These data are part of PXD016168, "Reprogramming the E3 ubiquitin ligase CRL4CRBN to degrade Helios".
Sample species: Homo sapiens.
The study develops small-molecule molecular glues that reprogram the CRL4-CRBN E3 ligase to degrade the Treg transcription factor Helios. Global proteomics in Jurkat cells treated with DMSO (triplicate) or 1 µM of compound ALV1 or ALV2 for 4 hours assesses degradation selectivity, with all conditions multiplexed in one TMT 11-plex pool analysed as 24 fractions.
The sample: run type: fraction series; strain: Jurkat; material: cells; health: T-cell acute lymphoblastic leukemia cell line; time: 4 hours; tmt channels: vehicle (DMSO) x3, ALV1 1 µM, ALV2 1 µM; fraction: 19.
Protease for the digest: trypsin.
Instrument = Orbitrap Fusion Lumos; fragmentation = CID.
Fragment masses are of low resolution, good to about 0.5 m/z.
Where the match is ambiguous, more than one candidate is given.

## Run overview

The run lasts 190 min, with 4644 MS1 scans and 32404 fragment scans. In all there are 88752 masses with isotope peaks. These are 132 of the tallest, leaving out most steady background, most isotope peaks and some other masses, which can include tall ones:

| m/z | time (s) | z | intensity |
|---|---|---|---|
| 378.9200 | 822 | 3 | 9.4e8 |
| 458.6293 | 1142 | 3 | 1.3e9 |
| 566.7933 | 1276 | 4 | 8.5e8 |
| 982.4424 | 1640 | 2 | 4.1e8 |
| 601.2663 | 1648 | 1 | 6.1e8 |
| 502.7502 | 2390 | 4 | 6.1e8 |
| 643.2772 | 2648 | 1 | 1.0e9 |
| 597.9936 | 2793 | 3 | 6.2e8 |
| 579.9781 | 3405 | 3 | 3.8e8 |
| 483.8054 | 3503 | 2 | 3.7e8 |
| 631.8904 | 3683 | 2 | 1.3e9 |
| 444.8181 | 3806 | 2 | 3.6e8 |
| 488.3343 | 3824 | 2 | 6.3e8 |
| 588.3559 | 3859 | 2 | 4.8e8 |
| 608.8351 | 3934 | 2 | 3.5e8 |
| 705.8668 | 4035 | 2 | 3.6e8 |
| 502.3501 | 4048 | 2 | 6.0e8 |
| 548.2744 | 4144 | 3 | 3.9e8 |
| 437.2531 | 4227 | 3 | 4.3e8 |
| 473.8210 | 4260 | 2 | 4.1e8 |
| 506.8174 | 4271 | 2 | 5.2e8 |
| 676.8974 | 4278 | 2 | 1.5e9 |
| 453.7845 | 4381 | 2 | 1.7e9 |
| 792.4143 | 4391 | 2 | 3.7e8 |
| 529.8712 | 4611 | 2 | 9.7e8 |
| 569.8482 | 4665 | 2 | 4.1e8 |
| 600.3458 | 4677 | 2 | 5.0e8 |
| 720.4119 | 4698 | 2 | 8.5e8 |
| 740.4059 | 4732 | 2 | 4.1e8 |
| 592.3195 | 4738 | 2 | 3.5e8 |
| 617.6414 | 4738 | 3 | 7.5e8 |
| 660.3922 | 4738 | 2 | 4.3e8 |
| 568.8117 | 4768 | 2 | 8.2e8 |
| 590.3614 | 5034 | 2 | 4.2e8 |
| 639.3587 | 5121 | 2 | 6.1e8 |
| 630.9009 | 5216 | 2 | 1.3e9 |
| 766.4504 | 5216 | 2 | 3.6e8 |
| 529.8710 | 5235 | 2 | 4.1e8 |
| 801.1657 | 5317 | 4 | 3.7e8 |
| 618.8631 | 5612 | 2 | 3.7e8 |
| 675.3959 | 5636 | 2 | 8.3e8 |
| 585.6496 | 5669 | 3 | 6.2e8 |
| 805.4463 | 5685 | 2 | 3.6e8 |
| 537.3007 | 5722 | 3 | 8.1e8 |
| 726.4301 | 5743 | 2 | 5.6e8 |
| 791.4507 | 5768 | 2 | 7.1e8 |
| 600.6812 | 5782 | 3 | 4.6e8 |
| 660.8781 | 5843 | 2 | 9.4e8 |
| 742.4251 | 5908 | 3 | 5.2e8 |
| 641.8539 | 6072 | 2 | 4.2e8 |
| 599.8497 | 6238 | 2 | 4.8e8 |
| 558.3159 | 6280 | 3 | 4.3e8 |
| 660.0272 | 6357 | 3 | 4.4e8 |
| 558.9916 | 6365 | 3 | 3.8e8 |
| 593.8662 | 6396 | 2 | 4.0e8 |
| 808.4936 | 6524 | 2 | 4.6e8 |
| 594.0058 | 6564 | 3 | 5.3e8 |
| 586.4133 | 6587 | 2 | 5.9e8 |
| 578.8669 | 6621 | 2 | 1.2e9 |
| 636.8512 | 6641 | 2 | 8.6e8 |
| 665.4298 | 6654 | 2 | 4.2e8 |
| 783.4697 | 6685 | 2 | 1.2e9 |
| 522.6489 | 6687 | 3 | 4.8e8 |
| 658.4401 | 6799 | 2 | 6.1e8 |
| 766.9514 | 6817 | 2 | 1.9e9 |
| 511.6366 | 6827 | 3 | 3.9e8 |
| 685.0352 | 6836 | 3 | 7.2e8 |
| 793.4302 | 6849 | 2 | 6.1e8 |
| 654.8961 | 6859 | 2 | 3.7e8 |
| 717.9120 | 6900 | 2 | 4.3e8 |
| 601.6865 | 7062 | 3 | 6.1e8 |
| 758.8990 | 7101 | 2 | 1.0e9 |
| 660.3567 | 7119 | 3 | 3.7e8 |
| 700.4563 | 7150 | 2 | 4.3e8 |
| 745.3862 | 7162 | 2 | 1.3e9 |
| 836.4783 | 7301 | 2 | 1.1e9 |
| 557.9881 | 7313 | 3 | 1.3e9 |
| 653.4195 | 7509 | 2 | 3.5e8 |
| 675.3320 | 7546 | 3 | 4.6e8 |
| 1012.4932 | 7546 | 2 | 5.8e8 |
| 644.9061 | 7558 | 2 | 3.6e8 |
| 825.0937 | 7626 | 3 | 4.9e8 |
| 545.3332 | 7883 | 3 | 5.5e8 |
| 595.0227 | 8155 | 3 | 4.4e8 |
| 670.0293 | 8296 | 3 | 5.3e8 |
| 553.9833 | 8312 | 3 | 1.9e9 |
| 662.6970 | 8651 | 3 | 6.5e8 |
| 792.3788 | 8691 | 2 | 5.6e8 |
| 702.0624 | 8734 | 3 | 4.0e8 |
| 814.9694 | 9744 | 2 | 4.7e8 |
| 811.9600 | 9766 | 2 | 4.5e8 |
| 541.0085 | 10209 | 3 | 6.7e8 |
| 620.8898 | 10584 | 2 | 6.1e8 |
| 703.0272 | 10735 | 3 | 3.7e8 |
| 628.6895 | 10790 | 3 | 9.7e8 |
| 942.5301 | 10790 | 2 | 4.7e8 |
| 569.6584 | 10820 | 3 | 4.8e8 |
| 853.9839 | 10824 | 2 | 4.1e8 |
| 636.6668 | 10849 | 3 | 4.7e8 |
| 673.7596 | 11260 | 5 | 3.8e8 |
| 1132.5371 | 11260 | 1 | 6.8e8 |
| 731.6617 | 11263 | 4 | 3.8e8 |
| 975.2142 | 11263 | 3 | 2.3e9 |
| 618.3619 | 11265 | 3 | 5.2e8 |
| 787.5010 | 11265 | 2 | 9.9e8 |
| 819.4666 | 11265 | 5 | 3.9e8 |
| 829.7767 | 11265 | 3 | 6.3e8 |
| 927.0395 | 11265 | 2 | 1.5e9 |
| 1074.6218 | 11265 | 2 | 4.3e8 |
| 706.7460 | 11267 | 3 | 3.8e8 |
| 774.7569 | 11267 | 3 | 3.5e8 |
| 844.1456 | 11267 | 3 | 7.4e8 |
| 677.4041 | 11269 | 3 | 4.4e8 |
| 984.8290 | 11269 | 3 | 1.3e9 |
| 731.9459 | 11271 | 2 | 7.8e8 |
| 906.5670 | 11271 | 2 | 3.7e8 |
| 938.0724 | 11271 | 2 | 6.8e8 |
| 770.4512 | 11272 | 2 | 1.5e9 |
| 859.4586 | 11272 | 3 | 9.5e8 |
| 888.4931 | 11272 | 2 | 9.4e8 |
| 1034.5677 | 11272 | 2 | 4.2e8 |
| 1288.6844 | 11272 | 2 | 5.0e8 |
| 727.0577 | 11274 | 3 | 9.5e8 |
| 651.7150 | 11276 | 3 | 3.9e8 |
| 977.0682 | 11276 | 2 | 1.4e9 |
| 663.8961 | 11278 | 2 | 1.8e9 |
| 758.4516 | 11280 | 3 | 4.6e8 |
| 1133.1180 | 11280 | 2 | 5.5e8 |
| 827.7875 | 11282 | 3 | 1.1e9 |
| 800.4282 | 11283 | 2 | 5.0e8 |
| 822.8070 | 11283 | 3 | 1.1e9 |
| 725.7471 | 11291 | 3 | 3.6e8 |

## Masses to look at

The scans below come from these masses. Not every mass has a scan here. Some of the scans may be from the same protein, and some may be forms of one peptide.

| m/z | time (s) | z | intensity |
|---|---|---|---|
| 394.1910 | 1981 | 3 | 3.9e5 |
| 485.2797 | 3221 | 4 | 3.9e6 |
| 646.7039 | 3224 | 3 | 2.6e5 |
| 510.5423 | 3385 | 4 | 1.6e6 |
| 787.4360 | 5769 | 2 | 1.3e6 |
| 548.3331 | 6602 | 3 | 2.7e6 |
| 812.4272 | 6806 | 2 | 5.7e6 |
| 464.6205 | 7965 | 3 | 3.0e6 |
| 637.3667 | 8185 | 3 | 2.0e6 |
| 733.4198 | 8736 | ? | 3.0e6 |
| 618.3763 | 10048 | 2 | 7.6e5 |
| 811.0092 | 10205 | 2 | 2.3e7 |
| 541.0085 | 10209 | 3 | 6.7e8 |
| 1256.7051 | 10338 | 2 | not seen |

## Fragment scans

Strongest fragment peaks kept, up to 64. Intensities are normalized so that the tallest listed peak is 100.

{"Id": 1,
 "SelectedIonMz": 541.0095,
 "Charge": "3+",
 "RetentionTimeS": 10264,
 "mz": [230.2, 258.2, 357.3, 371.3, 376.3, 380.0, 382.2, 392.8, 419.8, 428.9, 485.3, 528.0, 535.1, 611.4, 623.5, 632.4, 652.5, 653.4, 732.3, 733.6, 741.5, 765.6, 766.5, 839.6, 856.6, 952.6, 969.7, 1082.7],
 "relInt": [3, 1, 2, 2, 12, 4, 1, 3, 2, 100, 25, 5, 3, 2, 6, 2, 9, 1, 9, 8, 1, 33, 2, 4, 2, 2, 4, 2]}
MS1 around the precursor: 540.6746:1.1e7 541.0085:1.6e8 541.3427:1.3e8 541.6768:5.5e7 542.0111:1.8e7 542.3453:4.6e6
Annotation:
- 376.3: y1 +K(+229.16)
- 652.5: y3 +LY
- 765.6: y4 +L
- 741.5: b4
- 371.3: b4^2+
- 856.6: b5 +D
- 428.9: b5^2+
- 969.7: b6 +L
- 485.3: b6^2+
- 1082.7: b7 +L
- 623.5: b8^2+ +Y
- 611.4: b3-NH3
- 839.6: b5-NH3
- 535.1: p-H2O^3+
- 653.4: y3 13C
- 766.5: y4 13C
Possible sequences:
- (+229.16)-RELLDLLYK(+229.16) [confident, 99%]
From: Adenosine deaminase (ADA, P00813)

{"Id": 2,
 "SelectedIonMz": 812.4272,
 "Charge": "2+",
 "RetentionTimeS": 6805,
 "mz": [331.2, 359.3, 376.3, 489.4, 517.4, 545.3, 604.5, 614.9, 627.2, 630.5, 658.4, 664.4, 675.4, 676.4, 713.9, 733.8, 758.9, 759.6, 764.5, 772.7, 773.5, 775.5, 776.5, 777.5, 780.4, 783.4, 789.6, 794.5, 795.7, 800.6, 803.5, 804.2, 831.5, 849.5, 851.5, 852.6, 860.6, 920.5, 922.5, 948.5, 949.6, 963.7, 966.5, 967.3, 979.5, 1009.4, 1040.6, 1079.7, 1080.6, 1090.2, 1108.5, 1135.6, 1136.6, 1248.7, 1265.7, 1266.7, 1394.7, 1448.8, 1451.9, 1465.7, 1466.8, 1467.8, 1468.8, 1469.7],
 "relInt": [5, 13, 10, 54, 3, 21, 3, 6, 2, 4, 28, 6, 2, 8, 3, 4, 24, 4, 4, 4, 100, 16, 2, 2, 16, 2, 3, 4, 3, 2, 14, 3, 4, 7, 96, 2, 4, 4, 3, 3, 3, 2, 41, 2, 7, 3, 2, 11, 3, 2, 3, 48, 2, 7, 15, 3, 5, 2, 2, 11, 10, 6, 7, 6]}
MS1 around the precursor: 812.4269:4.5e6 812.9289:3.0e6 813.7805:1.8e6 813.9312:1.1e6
Annotation:
- 376.3: y1 +K(+229.16)
- 489.4: y2 +L
- 604.5: y3 +D
- 764.5: y4 +C(+57.02)
- 851.5: y5 +S
- 966.5: y6 +N(+0.98)
- 1079.7: y7 +L
- 1265.7: y8 +W
- 359.3: b1 +(+229.16)-E
- 545.3: b2 +W
- 658.4: b3 +L
- 773.5: b4 +N(+0.98)
- 860.6: b5 +S
- 1135.6: b7 +C(+57.02)D
- 948.5: y6-H2O
- 517.4: a2
- 630.5: a3
- 803.5: p-H2O^2+
- 852.6: y5 13C
- 1080.6: y7 13C
- 1136.6: b7 13C
- 1266.7: y8 13C
Possible sequences:
- (+229.16)-EWLN(+0.98)SC(+57.02)DLK(+229.16) [confident, 99%]
From: FACT complex subunit SPT16 (SUPT16H, Q9Y5B9)

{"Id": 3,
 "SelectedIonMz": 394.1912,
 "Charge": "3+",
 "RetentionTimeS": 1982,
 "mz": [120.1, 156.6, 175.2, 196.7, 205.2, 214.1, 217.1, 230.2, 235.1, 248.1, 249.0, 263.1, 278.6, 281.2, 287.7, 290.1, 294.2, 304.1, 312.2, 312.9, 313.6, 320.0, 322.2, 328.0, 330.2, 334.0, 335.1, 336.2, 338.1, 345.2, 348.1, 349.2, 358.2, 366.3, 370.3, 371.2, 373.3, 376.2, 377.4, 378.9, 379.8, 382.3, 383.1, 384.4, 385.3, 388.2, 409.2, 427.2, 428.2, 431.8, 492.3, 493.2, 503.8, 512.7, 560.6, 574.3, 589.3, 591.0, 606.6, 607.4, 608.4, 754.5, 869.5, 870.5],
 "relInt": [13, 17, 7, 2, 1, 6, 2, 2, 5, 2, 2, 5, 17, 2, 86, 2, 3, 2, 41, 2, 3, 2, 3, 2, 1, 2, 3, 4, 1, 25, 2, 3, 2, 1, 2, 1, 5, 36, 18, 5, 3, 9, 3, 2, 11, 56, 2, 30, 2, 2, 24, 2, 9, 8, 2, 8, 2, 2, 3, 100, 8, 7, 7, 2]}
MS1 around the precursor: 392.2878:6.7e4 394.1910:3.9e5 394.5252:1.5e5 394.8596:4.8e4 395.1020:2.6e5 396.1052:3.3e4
Annotation:
- 175.2: y1 +R
- 312.2: y2 +H
- 156.6: y2^2+
- 427.2: y3 +D
- 214.1: y3^2+
- 574.3: y4 +F
- 287.7: y4^2+
- 345.2: y5^2+ +D
- 377.4: b1 +(+229.16)-F
- 492.3: b2 +N(+0.98)
- 607.4: b3 +D
- 754.5: b4 +F
- 869.5: b5 +D
- 503.8: b6^2+ +H
- 278.6: y4-H2O^2+
- 388.2: p-H2O^3+
- 120.1: imm(F)
- 428.2: y3 13C
- 493.2: b2 13C
- 608.4: b3 13C
- 870.5: b5 13C
Possible sequences:
- (+229.16)-FN(+0.98)DFDHR [confident, 98%]
From: SAFB-like transcription modulator (SLTM, Q9NWH9)

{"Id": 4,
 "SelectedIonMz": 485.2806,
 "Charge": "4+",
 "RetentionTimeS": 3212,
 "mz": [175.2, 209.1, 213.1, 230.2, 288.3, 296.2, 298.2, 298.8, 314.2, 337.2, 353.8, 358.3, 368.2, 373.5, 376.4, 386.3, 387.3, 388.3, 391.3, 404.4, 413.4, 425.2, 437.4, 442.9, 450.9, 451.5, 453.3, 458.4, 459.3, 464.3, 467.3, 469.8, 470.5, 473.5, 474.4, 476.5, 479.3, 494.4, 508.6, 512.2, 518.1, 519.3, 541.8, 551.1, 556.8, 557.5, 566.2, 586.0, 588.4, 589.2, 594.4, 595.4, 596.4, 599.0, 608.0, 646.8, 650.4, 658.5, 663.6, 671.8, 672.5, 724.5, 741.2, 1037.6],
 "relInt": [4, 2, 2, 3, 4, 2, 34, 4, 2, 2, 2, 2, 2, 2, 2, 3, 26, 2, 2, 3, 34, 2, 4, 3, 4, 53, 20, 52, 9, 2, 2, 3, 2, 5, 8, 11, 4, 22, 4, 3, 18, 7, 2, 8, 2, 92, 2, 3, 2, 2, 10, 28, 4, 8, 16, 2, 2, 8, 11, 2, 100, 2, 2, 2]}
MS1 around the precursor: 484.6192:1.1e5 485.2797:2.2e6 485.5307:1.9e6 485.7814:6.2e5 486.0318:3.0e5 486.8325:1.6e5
Annotation:
- 175.2: y1 +R
- 288.3: y2 +I
- 387.3: y3 +V
- 458.4: y4 +A
- 595.4: y5 +H
- 298.2: y5^2+
- 724.5: y6 +E
- 413.4: y7^2+ +T
- 1037.6: y9 +PD
- 451.5: b4^2+
- 557.5: b6^2+ +PD
- 608.0: b7^2+ +T
- 672.5: b8^2+ +E
- 494.4: b9^3+ +H
- 518.1: b10^3+ +A
- 599.0: b7-H2O^2+
- 663.6: b8-H2O^2+
- 388.3: y3 13C
- 459.3: y4 13C
- 596.4: y5 13C
Possible sequences:
- (+229.16)-GAWK(+229.16)PDTEHAVIR [confident, 99%]
From: Adenosine deaminase (ADA, P00813)

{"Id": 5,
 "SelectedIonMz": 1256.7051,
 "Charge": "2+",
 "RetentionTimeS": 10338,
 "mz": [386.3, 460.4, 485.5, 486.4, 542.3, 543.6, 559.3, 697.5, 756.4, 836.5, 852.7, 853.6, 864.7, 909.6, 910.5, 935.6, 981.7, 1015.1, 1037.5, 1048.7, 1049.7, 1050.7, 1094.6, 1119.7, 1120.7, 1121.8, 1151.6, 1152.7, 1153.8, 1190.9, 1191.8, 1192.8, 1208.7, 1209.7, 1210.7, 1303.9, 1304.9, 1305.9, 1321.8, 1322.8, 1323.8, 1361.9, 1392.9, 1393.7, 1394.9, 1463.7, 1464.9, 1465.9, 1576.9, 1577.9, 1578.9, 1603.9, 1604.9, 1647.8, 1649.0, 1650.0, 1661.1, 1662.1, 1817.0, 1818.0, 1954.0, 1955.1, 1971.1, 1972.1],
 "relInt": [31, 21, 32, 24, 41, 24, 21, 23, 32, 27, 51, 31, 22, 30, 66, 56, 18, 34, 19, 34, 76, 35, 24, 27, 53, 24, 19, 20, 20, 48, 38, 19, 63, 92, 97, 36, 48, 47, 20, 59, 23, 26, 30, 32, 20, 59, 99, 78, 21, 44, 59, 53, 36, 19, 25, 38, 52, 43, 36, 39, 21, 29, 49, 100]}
Annotation:
- 460.4: y6
- 559.3: y7 +V
- 852.7: y10 +PPV
- 909.6: y11 +G
- 1037.5: y13 +GA
- 1094.6: y14 +G
- 1151.6: y15 +G
- 1208.7: y16 +G
- 1321.8: y17 +L
- 1392.9: y18 +A
- 1463.7: y19 +A
- 1576.9: y20 +I
- 1647.8: y21 +A
- 386.3: b2 +(+229.16)-GV
- 485.5: b3 +V
- 542.3: b4 +G
- 864.7: b8
- 935.6: b9 +A
- 1048.7: b10 +I
- 1119.7: b11 +A
- 1190.9: b12 +A
- 1303.9: b13 +L
- 836.5: a8
- 853.6: y10 13C
- 1191.8: b12 13C
- 1393.7: y18 13C
Possible sequences:
- (+229.16)-GVVGPGPAAIAALGGGGAGPPVVGGGGGR via the M+1 peak [confident, 99%]
From: Oxysterol-binding protein 1 (OSBP, P22059)

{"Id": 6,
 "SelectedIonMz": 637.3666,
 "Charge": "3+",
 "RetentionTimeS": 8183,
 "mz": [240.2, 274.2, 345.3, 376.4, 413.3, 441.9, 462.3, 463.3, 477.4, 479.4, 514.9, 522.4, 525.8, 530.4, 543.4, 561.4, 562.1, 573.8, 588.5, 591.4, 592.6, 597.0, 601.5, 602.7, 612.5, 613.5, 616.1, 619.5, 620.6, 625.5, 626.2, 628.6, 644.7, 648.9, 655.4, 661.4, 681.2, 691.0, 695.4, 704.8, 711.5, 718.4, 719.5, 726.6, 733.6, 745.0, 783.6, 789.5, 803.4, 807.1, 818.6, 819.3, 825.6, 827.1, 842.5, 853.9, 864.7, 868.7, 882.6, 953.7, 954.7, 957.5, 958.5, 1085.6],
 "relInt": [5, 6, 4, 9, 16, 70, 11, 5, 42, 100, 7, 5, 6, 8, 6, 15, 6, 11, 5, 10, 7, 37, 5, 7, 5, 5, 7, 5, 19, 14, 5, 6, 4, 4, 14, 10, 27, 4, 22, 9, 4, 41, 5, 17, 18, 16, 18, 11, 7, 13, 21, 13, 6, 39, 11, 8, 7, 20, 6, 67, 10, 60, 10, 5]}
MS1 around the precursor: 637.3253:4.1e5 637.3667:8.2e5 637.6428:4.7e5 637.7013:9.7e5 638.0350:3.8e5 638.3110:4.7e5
Annotation:
- 274.2: y2 +VR
- 345.3: y3 +A
- 530.4: y5 +NA
- 661.4: y6 +M
- 718.4: y7 +G
- 789.5: y8 +A
- 957.5: y10 +PA
- 479.4: y10^2+
- 514.9: y11^2+ +A
- 1085.6: y12 +G
- 543.4: y12^2+
- 612.5: b4
- 726.6: b5 +N
- 825.6: b6 +V
- 882.6: b7 +G
- 441.9: b7^2+
- 953.7: b8 +A
- 477.4: b8^2+
- 525.8: b9^2+ +P
- 561.4: b10^2+ +A
- 597.0: b11^2+ +A
- 625.5: b12^2+ +G
- 691.0: b13^2+ +M
- 783.6: b15^2+ +NA
- 819.3: b16^2+ +A
- 868.7: b17^2+ +V
- 864.7: b7-H2O
- 719.5: y7 13C
- 954.7: b8 13C
- 958.5: y10 13C
Possible sequences:
- (+229.16)-VAVINVGAPAAGMNAAVR [confident, 99%]
From: ATP-dependent 6-phosphofructokinase, platelet type (PFKP, Q01813)

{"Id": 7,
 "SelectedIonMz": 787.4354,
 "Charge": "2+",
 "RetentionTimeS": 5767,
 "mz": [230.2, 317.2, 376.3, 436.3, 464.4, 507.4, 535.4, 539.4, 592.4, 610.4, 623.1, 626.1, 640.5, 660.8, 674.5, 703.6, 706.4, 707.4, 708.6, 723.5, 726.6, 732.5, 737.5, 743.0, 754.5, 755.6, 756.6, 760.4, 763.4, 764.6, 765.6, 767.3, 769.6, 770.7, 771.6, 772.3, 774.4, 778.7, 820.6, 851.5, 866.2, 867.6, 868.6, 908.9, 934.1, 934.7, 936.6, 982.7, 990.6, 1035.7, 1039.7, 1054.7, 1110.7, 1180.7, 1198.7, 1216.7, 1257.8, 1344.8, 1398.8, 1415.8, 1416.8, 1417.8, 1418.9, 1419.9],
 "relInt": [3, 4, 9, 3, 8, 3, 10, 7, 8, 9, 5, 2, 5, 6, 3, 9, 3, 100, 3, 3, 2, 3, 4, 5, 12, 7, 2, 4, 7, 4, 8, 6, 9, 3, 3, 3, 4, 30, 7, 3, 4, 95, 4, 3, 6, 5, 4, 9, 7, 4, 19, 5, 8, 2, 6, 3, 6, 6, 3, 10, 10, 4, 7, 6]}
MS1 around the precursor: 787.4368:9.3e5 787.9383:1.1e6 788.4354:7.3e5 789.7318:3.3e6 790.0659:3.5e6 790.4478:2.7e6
Annotation:
- 376.3: y1 +K(+229.16)
- 539.4: y2 +Y
- 640.5: y3 +T
- 754.5: y4 +N
- 867.6: y5 +L
- 982.7: y6 +N(+0.98)
- 1039.7: y7 +G
- 1110.7: y8 +A
- 1257.8: y9 +F
- 317.2: b1 +(+229.16)-S
- 464.4: b2 +F
- 535.4: b3 +A
- 592.4: b4 +G
- 707.4: b5 +N(+0.98)
- 820.6: b6 +L
- 934.7: b7 +N
- 1035.7: b8 +T
- 1198.7: b9 +Y
- 737.5: y4-NH3
- 1180.7: b9-H2O
- 436.3: a2
- 507.4: a3
- 778.7: p-H2O^2+
- 708.6: b5 13C
- 755.6: y4 13C
- 868.6: y5 13C
Possible sequences:
- (+229.16)-SFAGN(+0.98)LNTYK(+229.16) [confident, 98%]
From: ATP-dependent 6-phosphofructokinase, platelet type (PFKP, Q01813)

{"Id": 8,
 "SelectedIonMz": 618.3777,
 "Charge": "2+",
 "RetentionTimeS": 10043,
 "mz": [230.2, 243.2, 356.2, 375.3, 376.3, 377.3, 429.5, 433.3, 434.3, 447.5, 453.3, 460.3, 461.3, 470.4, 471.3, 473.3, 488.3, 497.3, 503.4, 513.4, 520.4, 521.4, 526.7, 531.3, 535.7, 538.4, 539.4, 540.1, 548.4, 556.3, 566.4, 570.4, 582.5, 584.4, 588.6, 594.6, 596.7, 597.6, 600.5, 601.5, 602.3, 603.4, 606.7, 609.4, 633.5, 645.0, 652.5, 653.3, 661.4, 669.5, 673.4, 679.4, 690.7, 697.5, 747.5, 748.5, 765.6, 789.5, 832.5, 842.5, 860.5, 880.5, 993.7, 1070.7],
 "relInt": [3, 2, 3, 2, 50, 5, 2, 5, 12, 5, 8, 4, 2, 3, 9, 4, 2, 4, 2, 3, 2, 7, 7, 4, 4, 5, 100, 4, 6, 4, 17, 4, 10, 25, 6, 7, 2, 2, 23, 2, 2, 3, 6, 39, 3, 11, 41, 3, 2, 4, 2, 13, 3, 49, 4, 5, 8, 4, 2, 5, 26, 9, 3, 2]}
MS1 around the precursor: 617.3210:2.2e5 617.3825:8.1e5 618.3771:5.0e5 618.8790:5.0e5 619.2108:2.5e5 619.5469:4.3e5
Compared with scan 1, this peptide measures about 385.27 Da lighter. The peaks in common include scan 1's y1, y3 and y4. Shifted by that mass: that scan's b4 to 356.2 (b3 here), b5 to 471.3 (b4 here), b6 to 584.4 (b5 here), b7 to 697.5 (b6 here).
Annotation:
- 376.3: y1 +K(+229.16)
- 539.4: y2 +Y
- 652.5: y3 +L
- 765.6: y4 +L
- 880.5: y5 +D
- 993.7: y6 +L
- 497.3: y6^2+
- 243.2: b2 +EL
- 356.2: b3 +L
- 471.3: b4 +D
- 584.4: b5 +L
- 697.5: b6 +L
- 860.5: b7 +Y
- 521.4: y2-H2O
- 748.5: y4-NH3
- 453.3: b4-H2O
- 566.4: b5-H2O
- 679.4: b6-H2O
- 842.5: b7-H2O
- 669.5: a6
- 832.5: a7
- 609.4: p-H2O^2+
- 377.3: y1 13C
- 653.3: y3 13C
Possible sequences:
- ELLDLLYK(+229.16) [confident, 99%]
From: Adenosine deaminase (ADA, P00813)

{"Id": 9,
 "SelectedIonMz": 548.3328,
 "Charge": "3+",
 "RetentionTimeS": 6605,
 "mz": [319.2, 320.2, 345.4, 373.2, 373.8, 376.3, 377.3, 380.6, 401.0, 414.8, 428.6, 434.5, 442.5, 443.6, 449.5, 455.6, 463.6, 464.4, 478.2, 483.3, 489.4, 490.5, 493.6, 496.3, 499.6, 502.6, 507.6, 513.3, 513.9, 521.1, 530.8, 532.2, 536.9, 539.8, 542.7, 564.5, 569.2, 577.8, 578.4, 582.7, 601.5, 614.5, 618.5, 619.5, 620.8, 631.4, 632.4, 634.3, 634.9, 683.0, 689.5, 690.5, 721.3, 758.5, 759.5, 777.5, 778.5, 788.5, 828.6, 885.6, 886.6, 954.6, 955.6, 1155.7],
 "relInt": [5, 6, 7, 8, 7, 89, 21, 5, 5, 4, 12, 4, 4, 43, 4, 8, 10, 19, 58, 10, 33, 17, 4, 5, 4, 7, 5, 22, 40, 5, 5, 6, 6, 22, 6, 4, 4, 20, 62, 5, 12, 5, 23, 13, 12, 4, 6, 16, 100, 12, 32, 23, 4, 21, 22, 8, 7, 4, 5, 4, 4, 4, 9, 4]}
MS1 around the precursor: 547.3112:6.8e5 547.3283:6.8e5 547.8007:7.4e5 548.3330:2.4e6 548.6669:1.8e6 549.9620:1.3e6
Annotation:
- 376.3: y1 +K(+229.16)
- 489.4: y2 +L
- 618.5: y3 +E
- 689.5: y4 +A
- 345.4: y4^2+
- 788.5: y5 +V
- 885.6: y6 +P
- 443.6: y6^2+
- 507.6: y7^2+ +Q
- 483.3: b4
- 758.5: b6 +FQ
- 428.6: b7^2+ +P
- 954.6: b8 +V
- 478.2: b8^2+
- 513.3: b9^2+ +A
- 577.8: b10^2+ +E
- 634.3: b11^2+ +L
- 601.5: y3-NH3
- 377.3: y1 13C
Possible sequences:
- RNVIFQPVAELK(+229.16) [confident, 99%]
From: ATP-dependent 6-phosphofructokinase, platelet type (PFKP, Q01813)

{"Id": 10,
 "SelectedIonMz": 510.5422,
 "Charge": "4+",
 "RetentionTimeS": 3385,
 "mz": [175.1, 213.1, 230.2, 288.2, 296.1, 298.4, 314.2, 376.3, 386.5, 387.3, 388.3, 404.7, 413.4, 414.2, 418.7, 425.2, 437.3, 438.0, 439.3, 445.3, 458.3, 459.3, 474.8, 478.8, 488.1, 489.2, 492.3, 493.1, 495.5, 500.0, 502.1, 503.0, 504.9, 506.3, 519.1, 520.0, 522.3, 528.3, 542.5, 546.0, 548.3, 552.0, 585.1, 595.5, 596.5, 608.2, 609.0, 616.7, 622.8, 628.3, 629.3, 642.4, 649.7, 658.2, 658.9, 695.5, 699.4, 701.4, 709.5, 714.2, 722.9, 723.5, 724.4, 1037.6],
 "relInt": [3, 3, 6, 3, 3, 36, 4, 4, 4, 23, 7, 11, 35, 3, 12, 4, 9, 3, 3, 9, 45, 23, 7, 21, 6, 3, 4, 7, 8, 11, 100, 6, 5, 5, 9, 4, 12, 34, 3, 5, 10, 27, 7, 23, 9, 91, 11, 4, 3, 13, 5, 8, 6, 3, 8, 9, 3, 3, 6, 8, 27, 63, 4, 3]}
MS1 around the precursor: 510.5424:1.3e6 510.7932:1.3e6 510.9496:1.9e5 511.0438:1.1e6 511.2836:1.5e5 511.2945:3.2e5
Relative to scan 4, this peptide measures about 101.05 Da heavier. Recurring here: that scan's y1, y2, y3, y4, y5, y5^2+, y7^2+ and y9. Shifted by that mass, divided by the ion's charge: scan 4's b4^2+ to 502.1 (b5^2+ here), b6^2+ to 608.2 (b7^2+ here), b8^2+ to 722.9 (b9^2+ here), b9^3+ to 528.3 (b10^3+ here), b10^3+ to 552.0 (b11^3+ here).
Annotation:
- 175.1: y1 +R
- 288.2: y2 +I
- 387.3: y3 +V
- 458.3: y4 +A
- 595.5: y5 +H
- 298.4: y5^2+
- 413.4: y7^2+ +TE
- 1037.6: y9 +PD
- 519.1: y9^2+
- 502.1: b5^2+
- 608.2: b7^2+ +PD
- 722.9: b9^2+ +TE
- 528.3: b10^3+ +H
- 552.0: b11^3+ +A
- 596.5: y5 13C
Possible sequences:
- (+229.16)-TGAWK(+229.16)PDTEHAVIR [confident, 99%]
From: Adenosine deaminase (ADA, P00813)

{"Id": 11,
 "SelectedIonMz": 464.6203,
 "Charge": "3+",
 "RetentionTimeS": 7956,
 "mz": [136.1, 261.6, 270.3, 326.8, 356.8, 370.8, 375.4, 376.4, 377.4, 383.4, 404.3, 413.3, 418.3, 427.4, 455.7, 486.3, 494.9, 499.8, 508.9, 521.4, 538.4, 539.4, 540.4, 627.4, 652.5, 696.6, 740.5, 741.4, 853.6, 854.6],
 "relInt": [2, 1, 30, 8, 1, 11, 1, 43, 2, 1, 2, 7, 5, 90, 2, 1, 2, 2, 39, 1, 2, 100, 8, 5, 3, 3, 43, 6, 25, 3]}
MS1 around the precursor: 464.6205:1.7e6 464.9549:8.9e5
Relative to scan 1, the neutral mass is about 229.17 Da lighter. Shared peaks include scan 1's y1 and y3. Moved by the same mass, divided by the ion's charge: scan 1's b5 to 627.4, b6 to 740.5, b6^2+ to 370.8, b7 to 853.6, b8^2+ to 508.9.
Annotation:
- 376.4: y1 +K(+229.16)
- 539.4: y2 +Y
- 270.3: y2^2+
- 652.5: y3 +L
- 326.8: y3^2+
- 627.4: b5
- 740.5: b6 +L
- 370.8: b6^2+
- 853.6: b7 +L
- 427.4: b7^2+
- 508.9: b8^2+ +Y
- 418.3: b7-H2O^2+
- 499.8: b8-H2O^2+
- 136.1: imm(Y)
- 377.4: y1 13C
- 540.4: y2 13C
- 741.4: b6 13C
- 854.6: b7 13C
Possible sequences:
- RELLDLLYK(+229.16) [confident, 99%]
From: Adenosine deaminase (ADA, P00813)

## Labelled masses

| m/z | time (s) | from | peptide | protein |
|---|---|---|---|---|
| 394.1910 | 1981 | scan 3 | (+229.16)-FN(+0.98)DFDHR | SLTM |
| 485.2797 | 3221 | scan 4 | (+229.16)-GAWK(+229.16)PDTEHAVIR | ADA |
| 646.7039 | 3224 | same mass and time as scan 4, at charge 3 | (+229.16)-GAWK(+229.16)PDTEHAVIR | ADA |
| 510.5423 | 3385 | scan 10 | (+229.16)-TGAWK(+229.16)PDTEHAVIR | ADA |
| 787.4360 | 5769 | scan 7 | (+229.16)-SFAGN(+0.98)LNTYK(+229.16) | PFKP |
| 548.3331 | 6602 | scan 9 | RNVIFQPVAELK(+229.16) | PFKP |
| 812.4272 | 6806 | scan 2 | (+229.16)-EWLN(+0.98)SC(+57.02)DLK(+229.16) | SUPT16H |
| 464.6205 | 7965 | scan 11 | RELLDLLYK(+229.16) | ADA |
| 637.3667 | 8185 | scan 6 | (+229.16)-VAVINVGAPAAGMNAAVR | PFKP |
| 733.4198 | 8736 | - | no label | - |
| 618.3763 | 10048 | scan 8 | ELLDLLYK(+229.16) | ADA |
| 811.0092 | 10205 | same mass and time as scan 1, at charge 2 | (+229.16)-RELLDLLYK(+229.16) | ADA |
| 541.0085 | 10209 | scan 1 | (+229.16)-RELLDLLYK(+229.16) | ADA |
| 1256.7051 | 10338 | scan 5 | (+229.16)-GVVGPGPAAIAALGGGGAGPPVVGGGGGR via the M+1 peak | OSBP |

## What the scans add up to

- Scans 1, 4, 8, 10 and 11: 4 peptides of Adenosine deaminase (ADA, P00813). These scans cover residues 269-282 and 341-349 of its 363 residues.
- Scans 6, 7 and 9: 3 peptides of ATP-dependent 6-phosphofructokinase, platelet type (PFKP, Q01813). These scans cover residues 386-395, 413-430 and 725-736 of its 784 residues.